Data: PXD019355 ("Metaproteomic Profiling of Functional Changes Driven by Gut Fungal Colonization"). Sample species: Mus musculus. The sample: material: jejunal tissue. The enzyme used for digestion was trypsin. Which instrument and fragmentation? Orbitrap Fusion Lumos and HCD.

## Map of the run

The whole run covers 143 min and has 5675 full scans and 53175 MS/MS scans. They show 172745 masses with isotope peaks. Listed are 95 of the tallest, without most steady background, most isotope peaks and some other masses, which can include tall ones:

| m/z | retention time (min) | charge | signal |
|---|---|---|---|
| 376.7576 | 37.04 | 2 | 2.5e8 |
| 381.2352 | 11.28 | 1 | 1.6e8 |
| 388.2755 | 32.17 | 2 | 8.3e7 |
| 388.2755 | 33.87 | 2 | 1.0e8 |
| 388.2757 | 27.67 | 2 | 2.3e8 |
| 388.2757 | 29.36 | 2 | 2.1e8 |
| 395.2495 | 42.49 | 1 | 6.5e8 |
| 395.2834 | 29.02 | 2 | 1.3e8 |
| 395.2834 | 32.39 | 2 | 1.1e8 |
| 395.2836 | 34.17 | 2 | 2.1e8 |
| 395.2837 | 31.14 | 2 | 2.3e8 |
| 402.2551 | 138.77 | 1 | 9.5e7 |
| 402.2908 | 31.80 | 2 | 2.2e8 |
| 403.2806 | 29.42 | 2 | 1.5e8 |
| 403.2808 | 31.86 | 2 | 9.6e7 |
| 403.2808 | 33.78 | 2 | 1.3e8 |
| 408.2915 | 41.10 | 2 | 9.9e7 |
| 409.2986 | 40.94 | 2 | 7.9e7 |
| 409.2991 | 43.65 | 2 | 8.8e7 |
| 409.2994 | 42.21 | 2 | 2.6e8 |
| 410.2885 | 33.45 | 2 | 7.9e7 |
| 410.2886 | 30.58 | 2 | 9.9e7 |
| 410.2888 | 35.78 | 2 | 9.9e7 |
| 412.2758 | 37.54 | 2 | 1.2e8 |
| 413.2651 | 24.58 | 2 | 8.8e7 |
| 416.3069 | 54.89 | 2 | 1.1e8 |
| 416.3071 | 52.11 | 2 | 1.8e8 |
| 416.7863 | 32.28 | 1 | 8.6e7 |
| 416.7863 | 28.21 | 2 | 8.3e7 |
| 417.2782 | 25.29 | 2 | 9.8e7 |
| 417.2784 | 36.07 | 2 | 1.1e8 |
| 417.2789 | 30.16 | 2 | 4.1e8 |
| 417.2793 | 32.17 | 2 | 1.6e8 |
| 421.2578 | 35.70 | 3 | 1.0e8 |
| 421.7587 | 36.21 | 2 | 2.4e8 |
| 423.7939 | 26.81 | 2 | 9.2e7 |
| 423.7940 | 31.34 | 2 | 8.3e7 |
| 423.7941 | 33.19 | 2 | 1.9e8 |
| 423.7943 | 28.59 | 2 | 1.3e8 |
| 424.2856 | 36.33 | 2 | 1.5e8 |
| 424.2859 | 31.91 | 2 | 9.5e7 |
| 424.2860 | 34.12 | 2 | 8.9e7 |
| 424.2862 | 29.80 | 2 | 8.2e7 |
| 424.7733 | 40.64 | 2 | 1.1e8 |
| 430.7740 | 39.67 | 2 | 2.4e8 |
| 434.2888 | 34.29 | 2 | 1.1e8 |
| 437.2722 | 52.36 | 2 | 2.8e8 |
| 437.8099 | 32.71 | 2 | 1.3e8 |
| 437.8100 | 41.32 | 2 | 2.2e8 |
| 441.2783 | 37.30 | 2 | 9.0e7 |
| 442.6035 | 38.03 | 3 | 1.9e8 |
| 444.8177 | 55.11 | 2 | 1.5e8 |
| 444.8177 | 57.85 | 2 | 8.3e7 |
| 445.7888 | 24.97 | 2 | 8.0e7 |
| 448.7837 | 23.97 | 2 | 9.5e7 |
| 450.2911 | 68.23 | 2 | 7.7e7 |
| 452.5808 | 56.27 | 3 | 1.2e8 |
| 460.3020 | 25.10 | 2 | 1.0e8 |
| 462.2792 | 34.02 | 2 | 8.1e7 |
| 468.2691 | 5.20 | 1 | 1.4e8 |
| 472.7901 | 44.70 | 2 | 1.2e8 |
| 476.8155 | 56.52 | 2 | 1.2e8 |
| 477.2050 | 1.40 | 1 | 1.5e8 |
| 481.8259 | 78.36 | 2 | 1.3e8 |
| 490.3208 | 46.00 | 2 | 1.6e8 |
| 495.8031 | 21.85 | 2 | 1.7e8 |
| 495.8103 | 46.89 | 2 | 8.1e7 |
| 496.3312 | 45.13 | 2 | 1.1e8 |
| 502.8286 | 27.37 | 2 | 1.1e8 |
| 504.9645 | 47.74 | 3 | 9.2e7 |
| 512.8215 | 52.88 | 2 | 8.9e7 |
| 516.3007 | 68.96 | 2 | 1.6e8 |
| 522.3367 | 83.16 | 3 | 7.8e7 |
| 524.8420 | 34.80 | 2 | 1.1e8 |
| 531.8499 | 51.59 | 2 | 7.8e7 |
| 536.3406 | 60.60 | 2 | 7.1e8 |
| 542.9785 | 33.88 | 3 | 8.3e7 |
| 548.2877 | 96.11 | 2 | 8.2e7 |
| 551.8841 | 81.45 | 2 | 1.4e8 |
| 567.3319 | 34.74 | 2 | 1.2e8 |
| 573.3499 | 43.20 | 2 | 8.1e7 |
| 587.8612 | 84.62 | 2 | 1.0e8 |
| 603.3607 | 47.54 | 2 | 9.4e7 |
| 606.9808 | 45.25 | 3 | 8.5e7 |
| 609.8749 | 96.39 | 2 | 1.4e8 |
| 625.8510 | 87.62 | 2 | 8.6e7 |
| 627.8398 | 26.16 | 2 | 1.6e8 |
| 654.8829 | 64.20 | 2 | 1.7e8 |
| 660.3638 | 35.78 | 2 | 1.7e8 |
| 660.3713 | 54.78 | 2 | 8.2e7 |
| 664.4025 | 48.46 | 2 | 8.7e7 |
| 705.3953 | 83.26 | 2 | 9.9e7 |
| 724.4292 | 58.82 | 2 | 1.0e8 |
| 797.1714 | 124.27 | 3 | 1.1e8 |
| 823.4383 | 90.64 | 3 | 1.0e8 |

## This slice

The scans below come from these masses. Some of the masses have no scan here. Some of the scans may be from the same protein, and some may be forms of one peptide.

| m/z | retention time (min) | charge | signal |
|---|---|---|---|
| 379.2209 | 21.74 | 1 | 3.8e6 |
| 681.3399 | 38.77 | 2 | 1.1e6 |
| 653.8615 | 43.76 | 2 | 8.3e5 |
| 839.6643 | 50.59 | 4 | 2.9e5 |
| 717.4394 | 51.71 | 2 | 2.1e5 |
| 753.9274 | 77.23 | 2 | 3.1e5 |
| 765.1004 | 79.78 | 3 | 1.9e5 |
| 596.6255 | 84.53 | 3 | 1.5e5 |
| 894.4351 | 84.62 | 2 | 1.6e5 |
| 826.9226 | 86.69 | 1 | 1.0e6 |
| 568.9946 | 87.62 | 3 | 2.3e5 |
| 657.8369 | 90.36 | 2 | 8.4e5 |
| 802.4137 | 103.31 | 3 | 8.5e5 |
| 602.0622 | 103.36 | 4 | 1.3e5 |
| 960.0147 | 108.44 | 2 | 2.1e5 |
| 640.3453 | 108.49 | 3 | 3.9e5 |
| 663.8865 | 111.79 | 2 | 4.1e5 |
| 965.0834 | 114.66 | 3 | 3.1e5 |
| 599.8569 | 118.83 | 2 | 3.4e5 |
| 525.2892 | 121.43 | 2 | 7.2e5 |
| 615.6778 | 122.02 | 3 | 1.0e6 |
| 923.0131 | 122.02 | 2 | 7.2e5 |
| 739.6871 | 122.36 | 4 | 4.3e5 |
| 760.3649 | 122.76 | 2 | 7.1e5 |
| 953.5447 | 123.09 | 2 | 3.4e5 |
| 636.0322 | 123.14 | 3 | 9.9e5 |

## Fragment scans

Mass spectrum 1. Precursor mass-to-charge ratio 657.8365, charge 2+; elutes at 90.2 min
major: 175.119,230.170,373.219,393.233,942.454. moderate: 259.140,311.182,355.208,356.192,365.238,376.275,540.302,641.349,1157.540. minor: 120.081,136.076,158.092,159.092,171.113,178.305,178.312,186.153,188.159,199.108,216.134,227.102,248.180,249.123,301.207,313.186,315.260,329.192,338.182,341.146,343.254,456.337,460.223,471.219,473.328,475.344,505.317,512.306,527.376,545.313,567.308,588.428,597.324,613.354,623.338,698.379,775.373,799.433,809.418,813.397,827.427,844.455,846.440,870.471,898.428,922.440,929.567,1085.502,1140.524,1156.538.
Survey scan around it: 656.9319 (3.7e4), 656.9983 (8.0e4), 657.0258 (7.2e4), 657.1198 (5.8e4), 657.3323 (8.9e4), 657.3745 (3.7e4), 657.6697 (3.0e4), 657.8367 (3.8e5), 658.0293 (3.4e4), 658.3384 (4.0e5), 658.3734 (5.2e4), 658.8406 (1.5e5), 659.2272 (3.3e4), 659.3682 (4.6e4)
Candidate: (tmt)-YFTWDPTR, probability 99%
Assigned peaks: y3 (373.219), b5 (942.454), tag ion (230.170), b1 (393.233), y1 (175.119), b3 (641.349), b2 (540.302), y3-17 (356.192), a1 (365.238), y2-17 (259.140), y3-18 (355.208), a4 (799.433), b4 (827.427), internal PT (199.108), a2 (512.306), y7 (922.440), a3 (613.354), internal PT-28 (171.113), y1-17 (158.092), b3-18 (623.338), Imm-W (159.092), y4-17 (471.219), Imm-Y (136.076), internal FT (249.123), y6 (775.373), Imm-F (120.081), b4-18 (809.418)

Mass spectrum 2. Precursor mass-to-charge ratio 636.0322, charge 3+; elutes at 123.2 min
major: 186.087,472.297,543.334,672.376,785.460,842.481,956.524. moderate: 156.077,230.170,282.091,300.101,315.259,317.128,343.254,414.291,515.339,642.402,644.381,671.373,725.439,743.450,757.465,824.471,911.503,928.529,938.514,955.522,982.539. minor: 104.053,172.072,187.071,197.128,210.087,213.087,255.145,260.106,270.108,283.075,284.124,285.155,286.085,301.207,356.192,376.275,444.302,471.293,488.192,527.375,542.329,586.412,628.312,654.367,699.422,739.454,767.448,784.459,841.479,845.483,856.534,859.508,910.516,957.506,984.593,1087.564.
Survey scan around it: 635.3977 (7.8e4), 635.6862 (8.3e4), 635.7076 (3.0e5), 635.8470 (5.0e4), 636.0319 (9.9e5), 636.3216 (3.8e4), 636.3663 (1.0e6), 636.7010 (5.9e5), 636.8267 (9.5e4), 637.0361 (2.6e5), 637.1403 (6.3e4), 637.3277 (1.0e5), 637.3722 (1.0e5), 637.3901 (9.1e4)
Candidate: (tmt)-ALLDTLQLGPDALTVH, probability 90%
Assigned peaks: b4 (642.402), tag ion (230.170), b5 (743.450), b5-18 (725.439), b2 (414.291), y1 (156.077), b3 (527.375), b6 (856.534), b1 (301.207), y3 (356.192), b7 (984.593), y2 (255.145)

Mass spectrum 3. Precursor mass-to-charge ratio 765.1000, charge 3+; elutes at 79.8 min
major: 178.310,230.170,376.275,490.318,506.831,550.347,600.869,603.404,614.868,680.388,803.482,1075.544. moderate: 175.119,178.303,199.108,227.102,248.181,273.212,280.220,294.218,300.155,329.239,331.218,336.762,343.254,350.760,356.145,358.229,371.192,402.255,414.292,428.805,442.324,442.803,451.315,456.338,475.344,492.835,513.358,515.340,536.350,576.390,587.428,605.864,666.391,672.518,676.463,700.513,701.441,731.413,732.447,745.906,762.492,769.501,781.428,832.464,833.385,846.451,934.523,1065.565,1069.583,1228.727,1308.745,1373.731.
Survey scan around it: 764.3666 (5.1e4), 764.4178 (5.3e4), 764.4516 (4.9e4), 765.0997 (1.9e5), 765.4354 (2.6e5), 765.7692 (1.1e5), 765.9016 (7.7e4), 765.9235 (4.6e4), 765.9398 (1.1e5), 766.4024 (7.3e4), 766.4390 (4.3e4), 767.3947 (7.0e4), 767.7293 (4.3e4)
Candidate: (tmt)-K(tmt)LPSQSEMMAEINK(tmt), probability 99%
Assigned peaks: tag ion (230.170), b7^2 (614.868), y1 (376.275), b8^2 (680.388), y2 (490.318), b6^2 (550.347), y3 (603.404), b5^2 (506.831), y5 (803.482), b1 (587.428), y4 (732.447), b9^2 (745.906), b2 (700.513), y6 (934.523), b1^2 (294.218), b10^2 (781.428), b7 (1228.727), a2 (672.518), b7-18^2 (605.864), y7 (1065.565), b2^2 (350.760), b4^2 (442.803)

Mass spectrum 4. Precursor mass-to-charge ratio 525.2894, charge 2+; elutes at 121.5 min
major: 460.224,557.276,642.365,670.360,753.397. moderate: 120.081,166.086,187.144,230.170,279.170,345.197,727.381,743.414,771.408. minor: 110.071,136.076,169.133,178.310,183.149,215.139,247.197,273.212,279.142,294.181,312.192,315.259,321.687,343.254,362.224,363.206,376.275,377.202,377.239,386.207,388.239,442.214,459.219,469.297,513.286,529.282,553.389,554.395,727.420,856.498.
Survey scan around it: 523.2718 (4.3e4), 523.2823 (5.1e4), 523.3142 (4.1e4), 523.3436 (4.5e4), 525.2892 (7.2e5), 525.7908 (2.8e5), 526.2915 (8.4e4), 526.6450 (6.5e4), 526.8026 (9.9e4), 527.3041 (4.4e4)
Candidate: (tmt)-DDPITLF, probability 99%
Assigned peaks: b2 (460.224), b3 (557.276), b5-18 (753.397), b4 (670.360), a4 (642.365), internal IT-28 (187.144), b5 (771.408), b1 (345.197), y1 (166.086), tag ion (230.170), a5 (743.414), Imm-F (120.081), y2 (279.170), internal IT (215.139), b2-18 (442.214), internal PIT-18 (294.181), internal PIT (312.192), a3 (529.282)

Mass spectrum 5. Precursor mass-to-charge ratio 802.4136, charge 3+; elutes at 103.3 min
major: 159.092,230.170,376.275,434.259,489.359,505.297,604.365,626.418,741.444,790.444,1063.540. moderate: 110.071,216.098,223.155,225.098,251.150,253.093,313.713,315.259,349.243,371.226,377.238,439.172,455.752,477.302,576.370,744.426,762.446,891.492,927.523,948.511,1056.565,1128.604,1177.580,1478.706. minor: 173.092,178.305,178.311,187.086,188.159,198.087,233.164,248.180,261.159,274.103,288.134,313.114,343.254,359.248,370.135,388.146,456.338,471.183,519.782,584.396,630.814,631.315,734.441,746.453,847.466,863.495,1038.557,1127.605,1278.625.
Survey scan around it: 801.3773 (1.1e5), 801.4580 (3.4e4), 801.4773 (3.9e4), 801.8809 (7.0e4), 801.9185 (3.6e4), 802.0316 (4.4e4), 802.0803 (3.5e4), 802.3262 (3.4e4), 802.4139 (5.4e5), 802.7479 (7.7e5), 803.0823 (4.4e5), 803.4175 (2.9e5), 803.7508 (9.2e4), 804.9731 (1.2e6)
Candidate: (tmt)-FGAVWTGDNTAEWDHLK(tmt), probability 99%
Assigned peaks: b4 (604.365), y1 (376.275), b3 (505.297), y2 (489.359), tag ion (230.170), y3 (626.418), Imm-W (159.092), b5 (790.444), y4 (741.444), b8 (1063.540), b2 (434.259), a4 (576.370), a3 (477.302), b6 (891.492), y3^2 (313.713), y5 (927.523), a5 (762.446), b1 (377.238), internal DH (253.093), y6 (1056.565), a1 (349.243), Imm-H (110.071), b9 (1177.580), b7 (948.511), internal HL (251.150), y4^2 (371.226), internal NT (216.098), internal WDH (439.172), b12 (1478.706), internal DH-28 (225.098), internal HL-28 (223.155), y7 M+1 (1128.604), y5-17^2 (455.752), internal TGD (274.103), y6-18 (1038.557), b10 (1278.625), internal TGDN (388.146), internal NT-18 (198.087), y7 (1127.605), internal WT (288.134), internal TA (173.092), y6-18^2 (519.782), a6 (863.495), y1-17 (359.248)

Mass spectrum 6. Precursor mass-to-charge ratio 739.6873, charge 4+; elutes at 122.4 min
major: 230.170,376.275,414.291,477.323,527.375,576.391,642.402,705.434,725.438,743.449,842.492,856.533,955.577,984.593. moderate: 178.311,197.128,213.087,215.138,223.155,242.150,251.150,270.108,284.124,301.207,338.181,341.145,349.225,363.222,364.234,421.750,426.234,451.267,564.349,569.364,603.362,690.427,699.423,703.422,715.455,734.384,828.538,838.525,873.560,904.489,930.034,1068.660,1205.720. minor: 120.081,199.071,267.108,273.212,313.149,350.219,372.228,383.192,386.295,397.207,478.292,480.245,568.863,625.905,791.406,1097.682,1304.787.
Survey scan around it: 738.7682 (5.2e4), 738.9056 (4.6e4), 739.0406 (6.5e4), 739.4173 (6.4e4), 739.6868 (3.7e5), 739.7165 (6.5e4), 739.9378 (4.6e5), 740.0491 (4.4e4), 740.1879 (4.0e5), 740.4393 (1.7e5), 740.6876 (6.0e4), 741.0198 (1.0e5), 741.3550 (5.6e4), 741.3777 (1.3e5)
Relative to scan 2, this peptide measures about 1049.65 Da heavier. Shared peaks include scan 2's b1, b2, b3, b4, b5, b6 and b7. Shifted by that mass: that scan's y1 to 1205.720 (y8 here), y2 to 1304.787 (y9 here).
Candidate: (tmt)-ALLDTLQLGPDALTVHLIHEVTK(tmt), probability 99%
Assigned peaks: b5 (743.449), b4 (642.402), y5 (842.492), tag ion (230.170), b5-18 (725.438), b6 (856.533), y4 (705.434), y2 (477.323), y3 (576.391), y6 (955.577), b2 (414.291), b3 (527.375), b7 (984.593), y1 (376.275), y8 (1205.720), y7 (1068.660), internal PD (213.087), b1 (301.207), internal GPD (270.108), internal PDA (284.124), internal LQ (242.150), internal HLI (364.234), y8^2 (603.362), a5 (715.455), internal HL (251.150), internal TVH (338.181), a6 (828.538), internal LTVH (451.267), y15^2 (930.034), internal GPDA (341.145), y10^2 (703.422), internal TL-18 (197.128), y5^2 (421.750), internal HL-28 (223.155), b6-18 (838.525), internal TL (215.138), internal VHL (350.219), internal HE (267.108), internal LGPD (383.192), internal PDAL (397.207), y9 (1304.787), a1 (273.212), b8 (1097.682), a2 (386.295), y6^2 (478.292)

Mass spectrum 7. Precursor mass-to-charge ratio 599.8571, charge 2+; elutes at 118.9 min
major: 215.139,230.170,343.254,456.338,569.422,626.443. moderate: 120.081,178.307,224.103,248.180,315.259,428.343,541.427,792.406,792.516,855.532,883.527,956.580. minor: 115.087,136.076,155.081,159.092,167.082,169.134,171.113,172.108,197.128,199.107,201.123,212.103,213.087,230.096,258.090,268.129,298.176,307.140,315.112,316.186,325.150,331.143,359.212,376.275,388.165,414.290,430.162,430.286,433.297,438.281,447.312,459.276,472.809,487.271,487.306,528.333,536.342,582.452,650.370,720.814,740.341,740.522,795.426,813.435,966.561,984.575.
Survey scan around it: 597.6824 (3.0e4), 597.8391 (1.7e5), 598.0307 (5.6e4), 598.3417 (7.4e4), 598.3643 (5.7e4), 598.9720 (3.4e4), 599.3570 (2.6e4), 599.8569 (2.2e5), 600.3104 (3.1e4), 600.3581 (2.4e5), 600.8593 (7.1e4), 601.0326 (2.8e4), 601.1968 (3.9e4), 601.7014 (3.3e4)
Candidate: (tmt)-LLLGPC(cam)TPV, probability 99%
Assigned peaks: y2 (215.139), b4 (626.443), b2 (456.338), b3 (569.422), b1 (343.254), tag ion (230.170), a6 (855.532), b6 (883.527), a1 (315.259), a7 (956.580), a2 (428.343), a3 (541.427), y3 (316.186), internal GPC(cam) (315.112), b7 (984.575), internal TP (199.107), internal GP (155.081), internal LG (171.113), internal PC(cam)-28 (230.096), y3-18 (298.176), internal PC(cam) (258.090), b7-18 (966.561), y2-18 (197.128)

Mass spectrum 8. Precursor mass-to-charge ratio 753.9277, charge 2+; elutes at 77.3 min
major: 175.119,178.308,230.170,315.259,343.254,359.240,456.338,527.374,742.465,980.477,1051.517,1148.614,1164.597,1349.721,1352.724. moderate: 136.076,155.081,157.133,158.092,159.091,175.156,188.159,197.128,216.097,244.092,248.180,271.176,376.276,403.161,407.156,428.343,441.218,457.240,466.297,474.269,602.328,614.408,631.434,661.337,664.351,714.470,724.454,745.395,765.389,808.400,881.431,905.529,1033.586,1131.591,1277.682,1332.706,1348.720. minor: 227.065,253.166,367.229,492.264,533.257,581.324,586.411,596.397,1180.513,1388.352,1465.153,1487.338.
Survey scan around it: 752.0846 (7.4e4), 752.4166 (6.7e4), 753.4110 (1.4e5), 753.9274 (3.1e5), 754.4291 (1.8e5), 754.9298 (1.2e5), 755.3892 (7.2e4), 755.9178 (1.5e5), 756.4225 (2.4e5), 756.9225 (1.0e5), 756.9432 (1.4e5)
Candidate: (tmt)-LLASQYQDAIR, probability 99%
Assigned peaks: tag ion (230.170), y3 (359.240), b1 (343.254), y1 (175.119), b5 (742.465), y9 (1051.517), a1 (315.259), b2 (456.338), y10 (1164.597), b8 (1148.614), y8 (980.477), b3 (527.374), b4 (614.408), Imm-Y (136.076), y6 (765.389), b5-18 (724.454), b6 (905.529), y1-17 (158.092), internal QD (244.092), a2 (428.343), internal YQD (407.156), internal SQ (216.097), y2-17 (271.176), a5 (714.470), y4 (474.269), y4-17 (457.240), b8-17 (1131.591), y5 (602.328), b7 (1033.586), b4-18 (596.397), a4 (586.411)

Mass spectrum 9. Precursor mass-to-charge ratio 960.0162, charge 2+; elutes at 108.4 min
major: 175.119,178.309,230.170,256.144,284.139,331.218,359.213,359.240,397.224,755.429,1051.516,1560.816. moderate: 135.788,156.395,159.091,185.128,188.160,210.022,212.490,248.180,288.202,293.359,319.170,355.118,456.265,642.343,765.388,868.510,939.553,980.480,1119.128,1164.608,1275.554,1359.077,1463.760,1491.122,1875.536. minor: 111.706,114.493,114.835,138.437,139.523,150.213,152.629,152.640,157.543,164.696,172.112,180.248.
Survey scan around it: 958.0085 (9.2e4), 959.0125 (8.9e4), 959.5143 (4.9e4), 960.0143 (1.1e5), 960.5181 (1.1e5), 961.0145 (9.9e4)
Against scan 8, the neutral mass is about 412.18 Da heavier. The peaks in common include scan 8's y1, y3, y6, y8, y9 and y10. Shifted by that mass: scan 8's b1 to 755.429 (b4 here), b2 to 868.510 (b5 here), b3 to 939.553 (b6 here).
Candidate: (tmt)-EPWLLASQYQDAIR, probability 99%
Assigned peaks: tag ion (230.170), a1 (331.218), y3 (359.240), b1 (359.213), internal PW (284.139), y1 (175.119), b4 (755.429), internal PWL (397.224), y9 (1051.516), internal PW-28 (256.144), b5 (868.510), b3 (642.343), y8 (980.480), y6 (765.388), internal LA (185.128), b2 (456.265), y12 (1463.760), Imm-W (159.091), y10 (1164.608), b6 (939.553), y2 (288.202)

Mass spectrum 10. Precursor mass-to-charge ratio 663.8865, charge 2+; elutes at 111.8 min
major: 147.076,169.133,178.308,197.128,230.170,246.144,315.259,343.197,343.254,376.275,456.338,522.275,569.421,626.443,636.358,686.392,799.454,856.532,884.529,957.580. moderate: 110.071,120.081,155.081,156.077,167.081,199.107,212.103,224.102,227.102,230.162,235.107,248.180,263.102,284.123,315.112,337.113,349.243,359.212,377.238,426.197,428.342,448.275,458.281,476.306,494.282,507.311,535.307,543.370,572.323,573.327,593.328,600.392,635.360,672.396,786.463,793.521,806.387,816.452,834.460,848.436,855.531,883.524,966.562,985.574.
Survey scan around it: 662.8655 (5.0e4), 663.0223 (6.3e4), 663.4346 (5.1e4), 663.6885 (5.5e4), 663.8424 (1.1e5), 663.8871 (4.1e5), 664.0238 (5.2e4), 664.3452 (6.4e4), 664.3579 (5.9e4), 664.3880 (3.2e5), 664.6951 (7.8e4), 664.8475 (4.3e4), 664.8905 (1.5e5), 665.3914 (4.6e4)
Relative to scan 7, the neutral mass is about 128.06 Da heavier. Shared peaks include scan 7's b1, b2, b3, b4 and b6. Moved by the same mass: that scan's y2 to 343.197 (y3 here).
Candidate: (tmt)-LLLGPC(cam)TPVQ, probability 99%
Assigned peaks: tag ion (230.170), b4 (626.443), b2 (456.338), b3 (569.421), b1 (343.254), y1 (147.076), y3 (343.197), y2 (246.144), a1 (315.259), b6 (883.524), a6 (855.531), a2 (428.342), b7-18 (966.562), internal GPC(cam) (315.112)

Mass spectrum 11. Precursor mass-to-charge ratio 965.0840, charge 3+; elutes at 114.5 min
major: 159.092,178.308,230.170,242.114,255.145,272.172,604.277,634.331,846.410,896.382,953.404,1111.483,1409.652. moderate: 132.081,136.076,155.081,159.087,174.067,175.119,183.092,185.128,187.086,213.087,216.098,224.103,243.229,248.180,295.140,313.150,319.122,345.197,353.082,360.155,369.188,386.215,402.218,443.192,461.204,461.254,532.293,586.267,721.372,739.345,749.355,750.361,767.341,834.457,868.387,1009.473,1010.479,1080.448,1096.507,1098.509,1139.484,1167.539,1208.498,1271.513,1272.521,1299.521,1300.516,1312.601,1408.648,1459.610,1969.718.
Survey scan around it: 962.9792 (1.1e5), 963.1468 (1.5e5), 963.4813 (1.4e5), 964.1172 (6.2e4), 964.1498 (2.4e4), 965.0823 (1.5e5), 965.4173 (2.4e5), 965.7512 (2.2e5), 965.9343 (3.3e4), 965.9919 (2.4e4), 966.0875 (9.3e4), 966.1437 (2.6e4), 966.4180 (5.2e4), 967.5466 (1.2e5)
Candidate: (tmt)-DGSDYEGWC(cam)WPGSASYPDFTNPR, probability 99%
Assigned peaks: b4 (604.277), Imm-W (159.092), b7 (953.404), y5 (634.331), b6 (896.382), tag ion (230.170), y7 (846.410), y13 M+1 (1409.652), internal PGS (242.114), y2-17 (255.145), a8 (1111.483), y2 (272.172), y13 (1408.648), b5 (767.341), internal PD (213.087), internal PGS-18 (224.103), a6 (868.387), b8 (1139.484), y3-17 (369.188), Imm-Y (136.076), a5 (739.345), b4-18 (586.267), y1 (175.119), y10 (1167.539), internal PDF (360.155), internal TNP-18 (295.140), y9 (1096.507), b1 (345.197), internal TNP (313.150), a3 (461.254), internal PG (155.081), y8 M+1 (1010.479), a9 (1271.513), b9 (1299.521), y8 (1009.473), y3 (386.215), y6 (749.355), internal PDFT (461.204), b2 (402.218), internal TN (216.098)

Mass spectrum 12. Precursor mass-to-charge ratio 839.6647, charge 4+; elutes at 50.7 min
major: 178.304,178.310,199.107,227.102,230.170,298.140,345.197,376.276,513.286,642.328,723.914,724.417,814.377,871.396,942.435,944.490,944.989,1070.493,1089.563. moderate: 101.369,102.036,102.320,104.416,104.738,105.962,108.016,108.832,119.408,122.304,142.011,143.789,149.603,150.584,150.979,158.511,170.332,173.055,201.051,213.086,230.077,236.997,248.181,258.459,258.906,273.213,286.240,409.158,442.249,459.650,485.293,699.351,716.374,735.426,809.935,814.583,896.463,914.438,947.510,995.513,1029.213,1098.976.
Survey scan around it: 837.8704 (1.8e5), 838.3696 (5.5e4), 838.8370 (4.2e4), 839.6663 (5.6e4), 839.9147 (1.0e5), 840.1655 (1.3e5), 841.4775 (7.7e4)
Candidate: (tmt)-DPAEGN(deam)GAQPEATPGDGDK(tmt)PEETQEK(tmt), probability 99%
Assigned peaks: tag ion (230.170), b7 (871.396), b3 (513.286), b1 (345.197), b8 (942.435), b4 (642.328), b9 (1070.493), b6 (814.377), y8^2 M+1 (724.417), y8^2 (723.914), y7 (1089.563), y1 (376.276), internal PAE (298.140), y13^2 (944.490), a8 (914.438), b2 (442.249), b5 (699.351), y10^2 (809.935), a3 (485.293), internal GN(deam)G (230.077)

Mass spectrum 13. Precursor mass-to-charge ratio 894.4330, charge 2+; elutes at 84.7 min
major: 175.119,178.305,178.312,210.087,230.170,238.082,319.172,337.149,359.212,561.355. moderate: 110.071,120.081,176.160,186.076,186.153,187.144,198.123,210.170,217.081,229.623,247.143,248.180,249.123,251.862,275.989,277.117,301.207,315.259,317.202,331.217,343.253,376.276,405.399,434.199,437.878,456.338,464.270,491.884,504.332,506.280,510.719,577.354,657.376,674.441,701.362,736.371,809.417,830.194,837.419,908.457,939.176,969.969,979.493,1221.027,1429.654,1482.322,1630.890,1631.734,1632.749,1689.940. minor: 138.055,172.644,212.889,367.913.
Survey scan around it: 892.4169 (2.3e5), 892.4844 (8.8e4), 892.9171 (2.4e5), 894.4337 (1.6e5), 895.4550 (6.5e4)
Candidate: (tmt)-EFTETAAVFEDGSR, probability 99%
Assigned peaks: tag ion (230.170), y3 (319.172), b1 (359.212), y1 (175.119), b4 (736.371), a1 (331.217), b7 (979.493), b6 (908.457), b5 (837.419), b2 (506.280), y13 (1429.654), Imm-F (120.081), y4 (434.199), a5 (809.417)

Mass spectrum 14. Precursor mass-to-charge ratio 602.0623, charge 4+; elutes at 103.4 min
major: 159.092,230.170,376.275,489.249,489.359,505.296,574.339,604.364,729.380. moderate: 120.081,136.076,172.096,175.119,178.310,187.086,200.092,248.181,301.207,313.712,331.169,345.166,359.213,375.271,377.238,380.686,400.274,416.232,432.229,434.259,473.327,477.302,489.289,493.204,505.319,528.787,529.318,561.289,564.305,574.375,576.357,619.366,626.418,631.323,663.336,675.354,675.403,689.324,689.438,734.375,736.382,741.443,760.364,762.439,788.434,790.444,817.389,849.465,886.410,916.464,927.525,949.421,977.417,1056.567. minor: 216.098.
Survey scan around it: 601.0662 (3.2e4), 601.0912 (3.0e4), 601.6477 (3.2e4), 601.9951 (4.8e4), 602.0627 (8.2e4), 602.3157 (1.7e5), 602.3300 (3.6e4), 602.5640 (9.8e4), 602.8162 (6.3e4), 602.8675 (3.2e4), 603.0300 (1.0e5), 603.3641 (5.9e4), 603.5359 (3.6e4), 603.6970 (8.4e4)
The same neutral mass as scan 5, in a different charge state and at about the same time. Recurring here: that scan's b5, y1, y2, y3, y3^2, y4, y5 and y6.
Candidate: (tmt)-FGAVWTGDNTAEWDHLK(tmt), probability 99%
Assigned peaks: y1 (376.275), b3 (505.296), b4 (604.364), Imm-W (159.092), tag ion (230.170), y2 (489.359), y3 (626.418), a3 (477.302), y4 (741.443), y5 (927.525), y6 (1056.567), b2 (434.259), y9-17^2 (663.336), b1 (377.238), y6^2 (528.787), y3^2 (313.712), b5 (790.444), y7^2 (564.305), Imm-F (120.081), internal NT (216.098)

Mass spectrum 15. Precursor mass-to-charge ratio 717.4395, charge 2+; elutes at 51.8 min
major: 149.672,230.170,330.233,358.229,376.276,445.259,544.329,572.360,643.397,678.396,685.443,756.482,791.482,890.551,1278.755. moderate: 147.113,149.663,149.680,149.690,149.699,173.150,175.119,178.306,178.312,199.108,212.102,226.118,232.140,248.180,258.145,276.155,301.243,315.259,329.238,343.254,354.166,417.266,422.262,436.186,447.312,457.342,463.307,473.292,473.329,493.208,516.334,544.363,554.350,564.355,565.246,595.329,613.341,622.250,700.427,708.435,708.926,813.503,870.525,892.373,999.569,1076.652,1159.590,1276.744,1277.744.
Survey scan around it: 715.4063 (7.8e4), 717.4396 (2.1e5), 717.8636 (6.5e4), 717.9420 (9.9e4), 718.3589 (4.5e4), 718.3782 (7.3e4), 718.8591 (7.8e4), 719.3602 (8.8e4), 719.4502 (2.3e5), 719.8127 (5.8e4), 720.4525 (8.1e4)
Candidate: (tmt)-QSVVINTSK(tmt), probability 99%
Assigned peaks: tag ion (230.170), b4 (643.397), b1 (358.229), b3 (544.329), b2 (445.259), y5 (791.482), y4 (678.396), y1 (376.276), b5 (756.482), a1 (330.233), y6 (890.551), y8 (1076.652), a3 (516.334), b6 (870.525), y2 (463.307), y3 (564.355), p-17^2 (708.926), p-18^2 (708.435), a2 (417.266)

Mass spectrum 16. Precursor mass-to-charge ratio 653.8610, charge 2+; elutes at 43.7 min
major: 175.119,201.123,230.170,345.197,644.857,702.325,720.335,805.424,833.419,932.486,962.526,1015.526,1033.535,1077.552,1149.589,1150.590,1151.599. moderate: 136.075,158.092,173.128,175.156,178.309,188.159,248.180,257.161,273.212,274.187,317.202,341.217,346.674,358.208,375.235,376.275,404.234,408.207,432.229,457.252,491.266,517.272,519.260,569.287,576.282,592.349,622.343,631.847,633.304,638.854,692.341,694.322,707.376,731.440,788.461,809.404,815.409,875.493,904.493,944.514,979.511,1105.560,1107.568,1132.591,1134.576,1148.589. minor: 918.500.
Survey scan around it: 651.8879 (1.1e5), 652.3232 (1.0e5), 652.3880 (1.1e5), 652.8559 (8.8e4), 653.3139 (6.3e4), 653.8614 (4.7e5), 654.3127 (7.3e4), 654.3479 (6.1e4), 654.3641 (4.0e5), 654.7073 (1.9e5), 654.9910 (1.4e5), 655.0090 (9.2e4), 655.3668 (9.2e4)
Candidate: (tmt)-DSSGGSLVTVR, probability 99%
Assigned peaks: b6 (720.335), y10 (962.526), b7 (833.419), y1 (175.119), tag ion (230.170), b1 (345.197), b8 (932.486), internal SL (201.123), b6-18 (702.325), b9-18 (1015.526), p-18^2 (644.857), b9 (1033.535), a7 (805.424), b5 (633.304), b7-18 (815.409), a6 (692.341), internal SL-28 (173.128), y9 (875.493), y1-17 (158.092), y8 (788.461), y2-17 (257.161), y3-17 (358.208), a2 (404.234), b2 (432.229), a1 (317.202), y2 (274.187), y10-18 (944.514), b3 (519.260), a8 (904.493), a3 (491.266), y7 (731.440), b4 (576.282), y3 (375.235)

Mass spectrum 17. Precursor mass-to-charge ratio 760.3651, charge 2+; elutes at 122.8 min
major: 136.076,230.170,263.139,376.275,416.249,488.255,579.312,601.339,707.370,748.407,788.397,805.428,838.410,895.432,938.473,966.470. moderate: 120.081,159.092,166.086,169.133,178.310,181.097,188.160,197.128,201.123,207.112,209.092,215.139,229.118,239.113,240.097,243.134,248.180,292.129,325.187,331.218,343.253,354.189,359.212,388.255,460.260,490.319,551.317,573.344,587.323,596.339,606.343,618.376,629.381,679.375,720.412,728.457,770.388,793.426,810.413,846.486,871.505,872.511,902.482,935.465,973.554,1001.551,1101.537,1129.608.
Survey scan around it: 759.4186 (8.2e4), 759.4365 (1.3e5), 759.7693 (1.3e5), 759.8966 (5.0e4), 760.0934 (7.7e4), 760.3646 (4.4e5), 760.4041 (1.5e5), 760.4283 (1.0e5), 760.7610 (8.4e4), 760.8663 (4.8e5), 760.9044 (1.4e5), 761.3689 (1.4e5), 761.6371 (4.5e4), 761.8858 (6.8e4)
Candidate: (tmt)-WYQMGAYQPF, probability 99%
Assigned peaks: tag ion (230.170), y2 (263.139), b5 (895.432), b3 (707.370), b6 (966.470), b1 (416.249), b2 (579.312), Imm-Y (136.076), a6 (938.473), b4 (838.410), Imm-F (120.081), a1 (388.255), a3 (679.375), Imm-W (159.092), a4 (810.413), a2 (551.317), y1 (166.086), internal GAY (292.129)

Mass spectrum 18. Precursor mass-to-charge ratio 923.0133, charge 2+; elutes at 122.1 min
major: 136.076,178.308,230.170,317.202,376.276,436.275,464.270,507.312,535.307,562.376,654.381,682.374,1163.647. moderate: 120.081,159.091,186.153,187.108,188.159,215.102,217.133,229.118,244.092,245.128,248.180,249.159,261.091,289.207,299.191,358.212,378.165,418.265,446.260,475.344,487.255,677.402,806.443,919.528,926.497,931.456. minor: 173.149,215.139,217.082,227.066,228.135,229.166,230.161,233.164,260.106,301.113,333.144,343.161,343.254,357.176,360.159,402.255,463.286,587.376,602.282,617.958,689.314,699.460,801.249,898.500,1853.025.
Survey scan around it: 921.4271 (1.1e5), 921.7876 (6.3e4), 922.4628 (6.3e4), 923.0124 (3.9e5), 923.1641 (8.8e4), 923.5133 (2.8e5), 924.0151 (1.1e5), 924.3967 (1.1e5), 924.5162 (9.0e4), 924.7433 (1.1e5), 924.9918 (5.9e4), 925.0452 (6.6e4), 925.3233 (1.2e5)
Candidate: (tmt)-SFAFPFLEDSVK(tmt), probability 99%
Assigned peaks: tag ion (230.170), b3 (535.307), b2 (464.270), y1 (376.276), b1 (317.202), b4 (682.374), y3 (562.376), a4 (654.381), a3 (507.312), a2 (436.275), y8 (1163.647), internal FP (245.128), a1 (289.207), internal FP-28 (217.133), y4 (677.402), internal SV (187.108), y5 (806.443), b6 (926.497), y2 (475.344), internal PFLE (487.255), y6 (919.528), internal PFL (358.212), Imm-F (120.081), b2-18 (446.260), internal PFLED (602.282), a6 (898.500), internal PFLEDS (689.314)

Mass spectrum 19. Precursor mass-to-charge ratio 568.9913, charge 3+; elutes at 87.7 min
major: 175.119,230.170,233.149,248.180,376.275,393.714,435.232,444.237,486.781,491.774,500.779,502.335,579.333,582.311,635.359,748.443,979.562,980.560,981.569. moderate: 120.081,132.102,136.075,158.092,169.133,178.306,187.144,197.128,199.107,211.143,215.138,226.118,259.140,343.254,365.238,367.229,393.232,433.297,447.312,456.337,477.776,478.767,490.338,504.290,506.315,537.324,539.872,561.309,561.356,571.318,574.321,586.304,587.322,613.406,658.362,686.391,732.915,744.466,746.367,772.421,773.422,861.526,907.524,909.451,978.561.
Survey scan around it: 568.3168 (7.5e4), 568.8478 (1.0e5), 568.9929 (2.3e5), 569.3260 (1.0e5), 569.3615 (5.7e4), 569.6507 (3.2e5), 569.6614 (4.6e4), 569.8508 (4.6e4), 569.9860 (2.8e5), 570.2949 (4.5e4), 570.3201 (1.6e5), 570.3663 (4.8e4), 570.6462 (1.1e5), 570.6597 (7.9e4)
Candidate: (tmt)-HHGPQTLYLPVTL, probability 99%
Assigned peaks: b6-18^2 (435.232), tag ion (230.170), b7^2 (500.779), b7-18^2 (491.774), y2 (233.149), b8^2 (582.311), b6^2 (444.237), b5^2 (393.714), b2 (504.290), y2-18 (215.138), Imm-Y (136.075), b1 (367.229), b3 (561.309), y1 (132.102), b4 (658.362)

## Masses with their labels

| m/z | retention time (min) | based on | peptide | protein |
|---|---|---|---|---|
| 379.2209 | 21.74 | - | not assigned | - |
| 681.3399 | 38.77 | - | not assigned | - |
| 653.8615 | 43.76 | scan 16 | (tmt)-DSSGGSLVTVR | Fmo5 |
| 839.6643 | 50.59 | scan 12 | (tmt)-DPAEGN(deam)GAQPEATPGDGDK(tmt)PEETQEK(tmt) | Ganab |
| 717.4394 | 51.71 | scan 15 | (tmt)-QSVVINTSK(tmt) | Fmo5 |
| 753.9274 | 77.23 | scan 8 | (tmt)-LLASQYQDAIR | Ganab |
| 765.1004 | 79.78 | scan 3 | (tmt)-K(tmt)LPSQSEMMAEINK(tmt) | Fmo5 |
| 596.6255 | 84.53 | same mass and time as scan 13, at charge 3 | (tmt)-EFTETAAVFEDGSR | Fmo5 |
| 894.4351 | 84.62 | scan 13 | (tmt)-EFTETAAVFEDGSR | Fmo5 |
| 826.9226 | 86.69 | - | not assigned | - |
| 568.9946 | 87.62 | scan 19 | (tmt)-HHGPQTLYLPVTL | Ganab |
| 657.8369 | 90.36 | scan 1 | (tmt)-YFTWDPTR | Ganab |
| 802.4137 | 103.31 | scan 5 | (tmt)-FGAVWTGDNTAEWDHLK(tmt) | Ganab |
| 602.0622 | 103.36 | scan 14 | (tmt)-FGAVWTGDNTAEWDHLK(tmt) | Ganab |
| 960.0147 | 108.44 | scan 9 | (tmt)-EPWLLASQYQDAIR | Ganab |
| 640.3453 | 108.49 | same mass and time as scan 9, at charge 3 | (tmt)-EPWLLASQYQDAIR | Ganab |
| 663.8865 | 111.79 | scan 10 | (tmt)-LLLGPC(cam)TPVQ | Fmo5 |
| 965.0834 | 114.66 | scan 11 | (tmt)-DGSDYEGWC(cam)WPGSASYPDFTNPR | Ganab |
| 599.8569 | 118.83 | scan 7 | (tmt)-LLLGPC(cam)TPV | Fmo5 |
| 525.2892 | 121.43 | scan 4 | (tmt)-DDPITLF | Ganab |
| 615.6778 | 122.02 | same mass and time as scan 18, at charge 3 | (tmt)-SFAFPFLEDSVK(tmt) | Fmo5 |
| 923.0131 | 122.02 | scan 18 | (tmt)-SFAFPFLEDSVK(tmt) | Fmo5 |
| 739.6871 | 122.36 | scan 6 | (tmt)-ALLDTLQLGPDALTVHLIHEVTK(tmt) | Ganab |
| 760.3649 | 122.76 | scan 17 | (tmt)-WYQMGAYQPF | Ganab |
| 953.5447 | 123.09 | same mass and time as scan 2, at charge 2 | (tmt)-ALLDTLQLGPDALTVH | Ganab |
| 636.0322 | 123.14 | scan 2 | (tmt)-ALLDTLQLGPDALTVH | Ganab |

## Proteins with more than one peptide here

- Scans 1, 2, 4, 5, 6, 8, 9, 11, 12, 14, 17 and 19: 11 peptides of Neutral alpha-glucosidase AB (Ganab, Q8BHN3). These scans cover residues 62-84, 192-217, 438-445, 494-516, 611-627, 663-672, 685-698, 785-797 and 825-831 of its 944 residues.
- Scans 3, 7, 10, 13, 15, 16 and 18: 7 peptides of Flavin-containing monooxygenase 5 (Fmo5, P97872). These scans cover residues 57-65, 306-319, 333-344, 398-411, 463-472 and 507-517 of its 533 residues.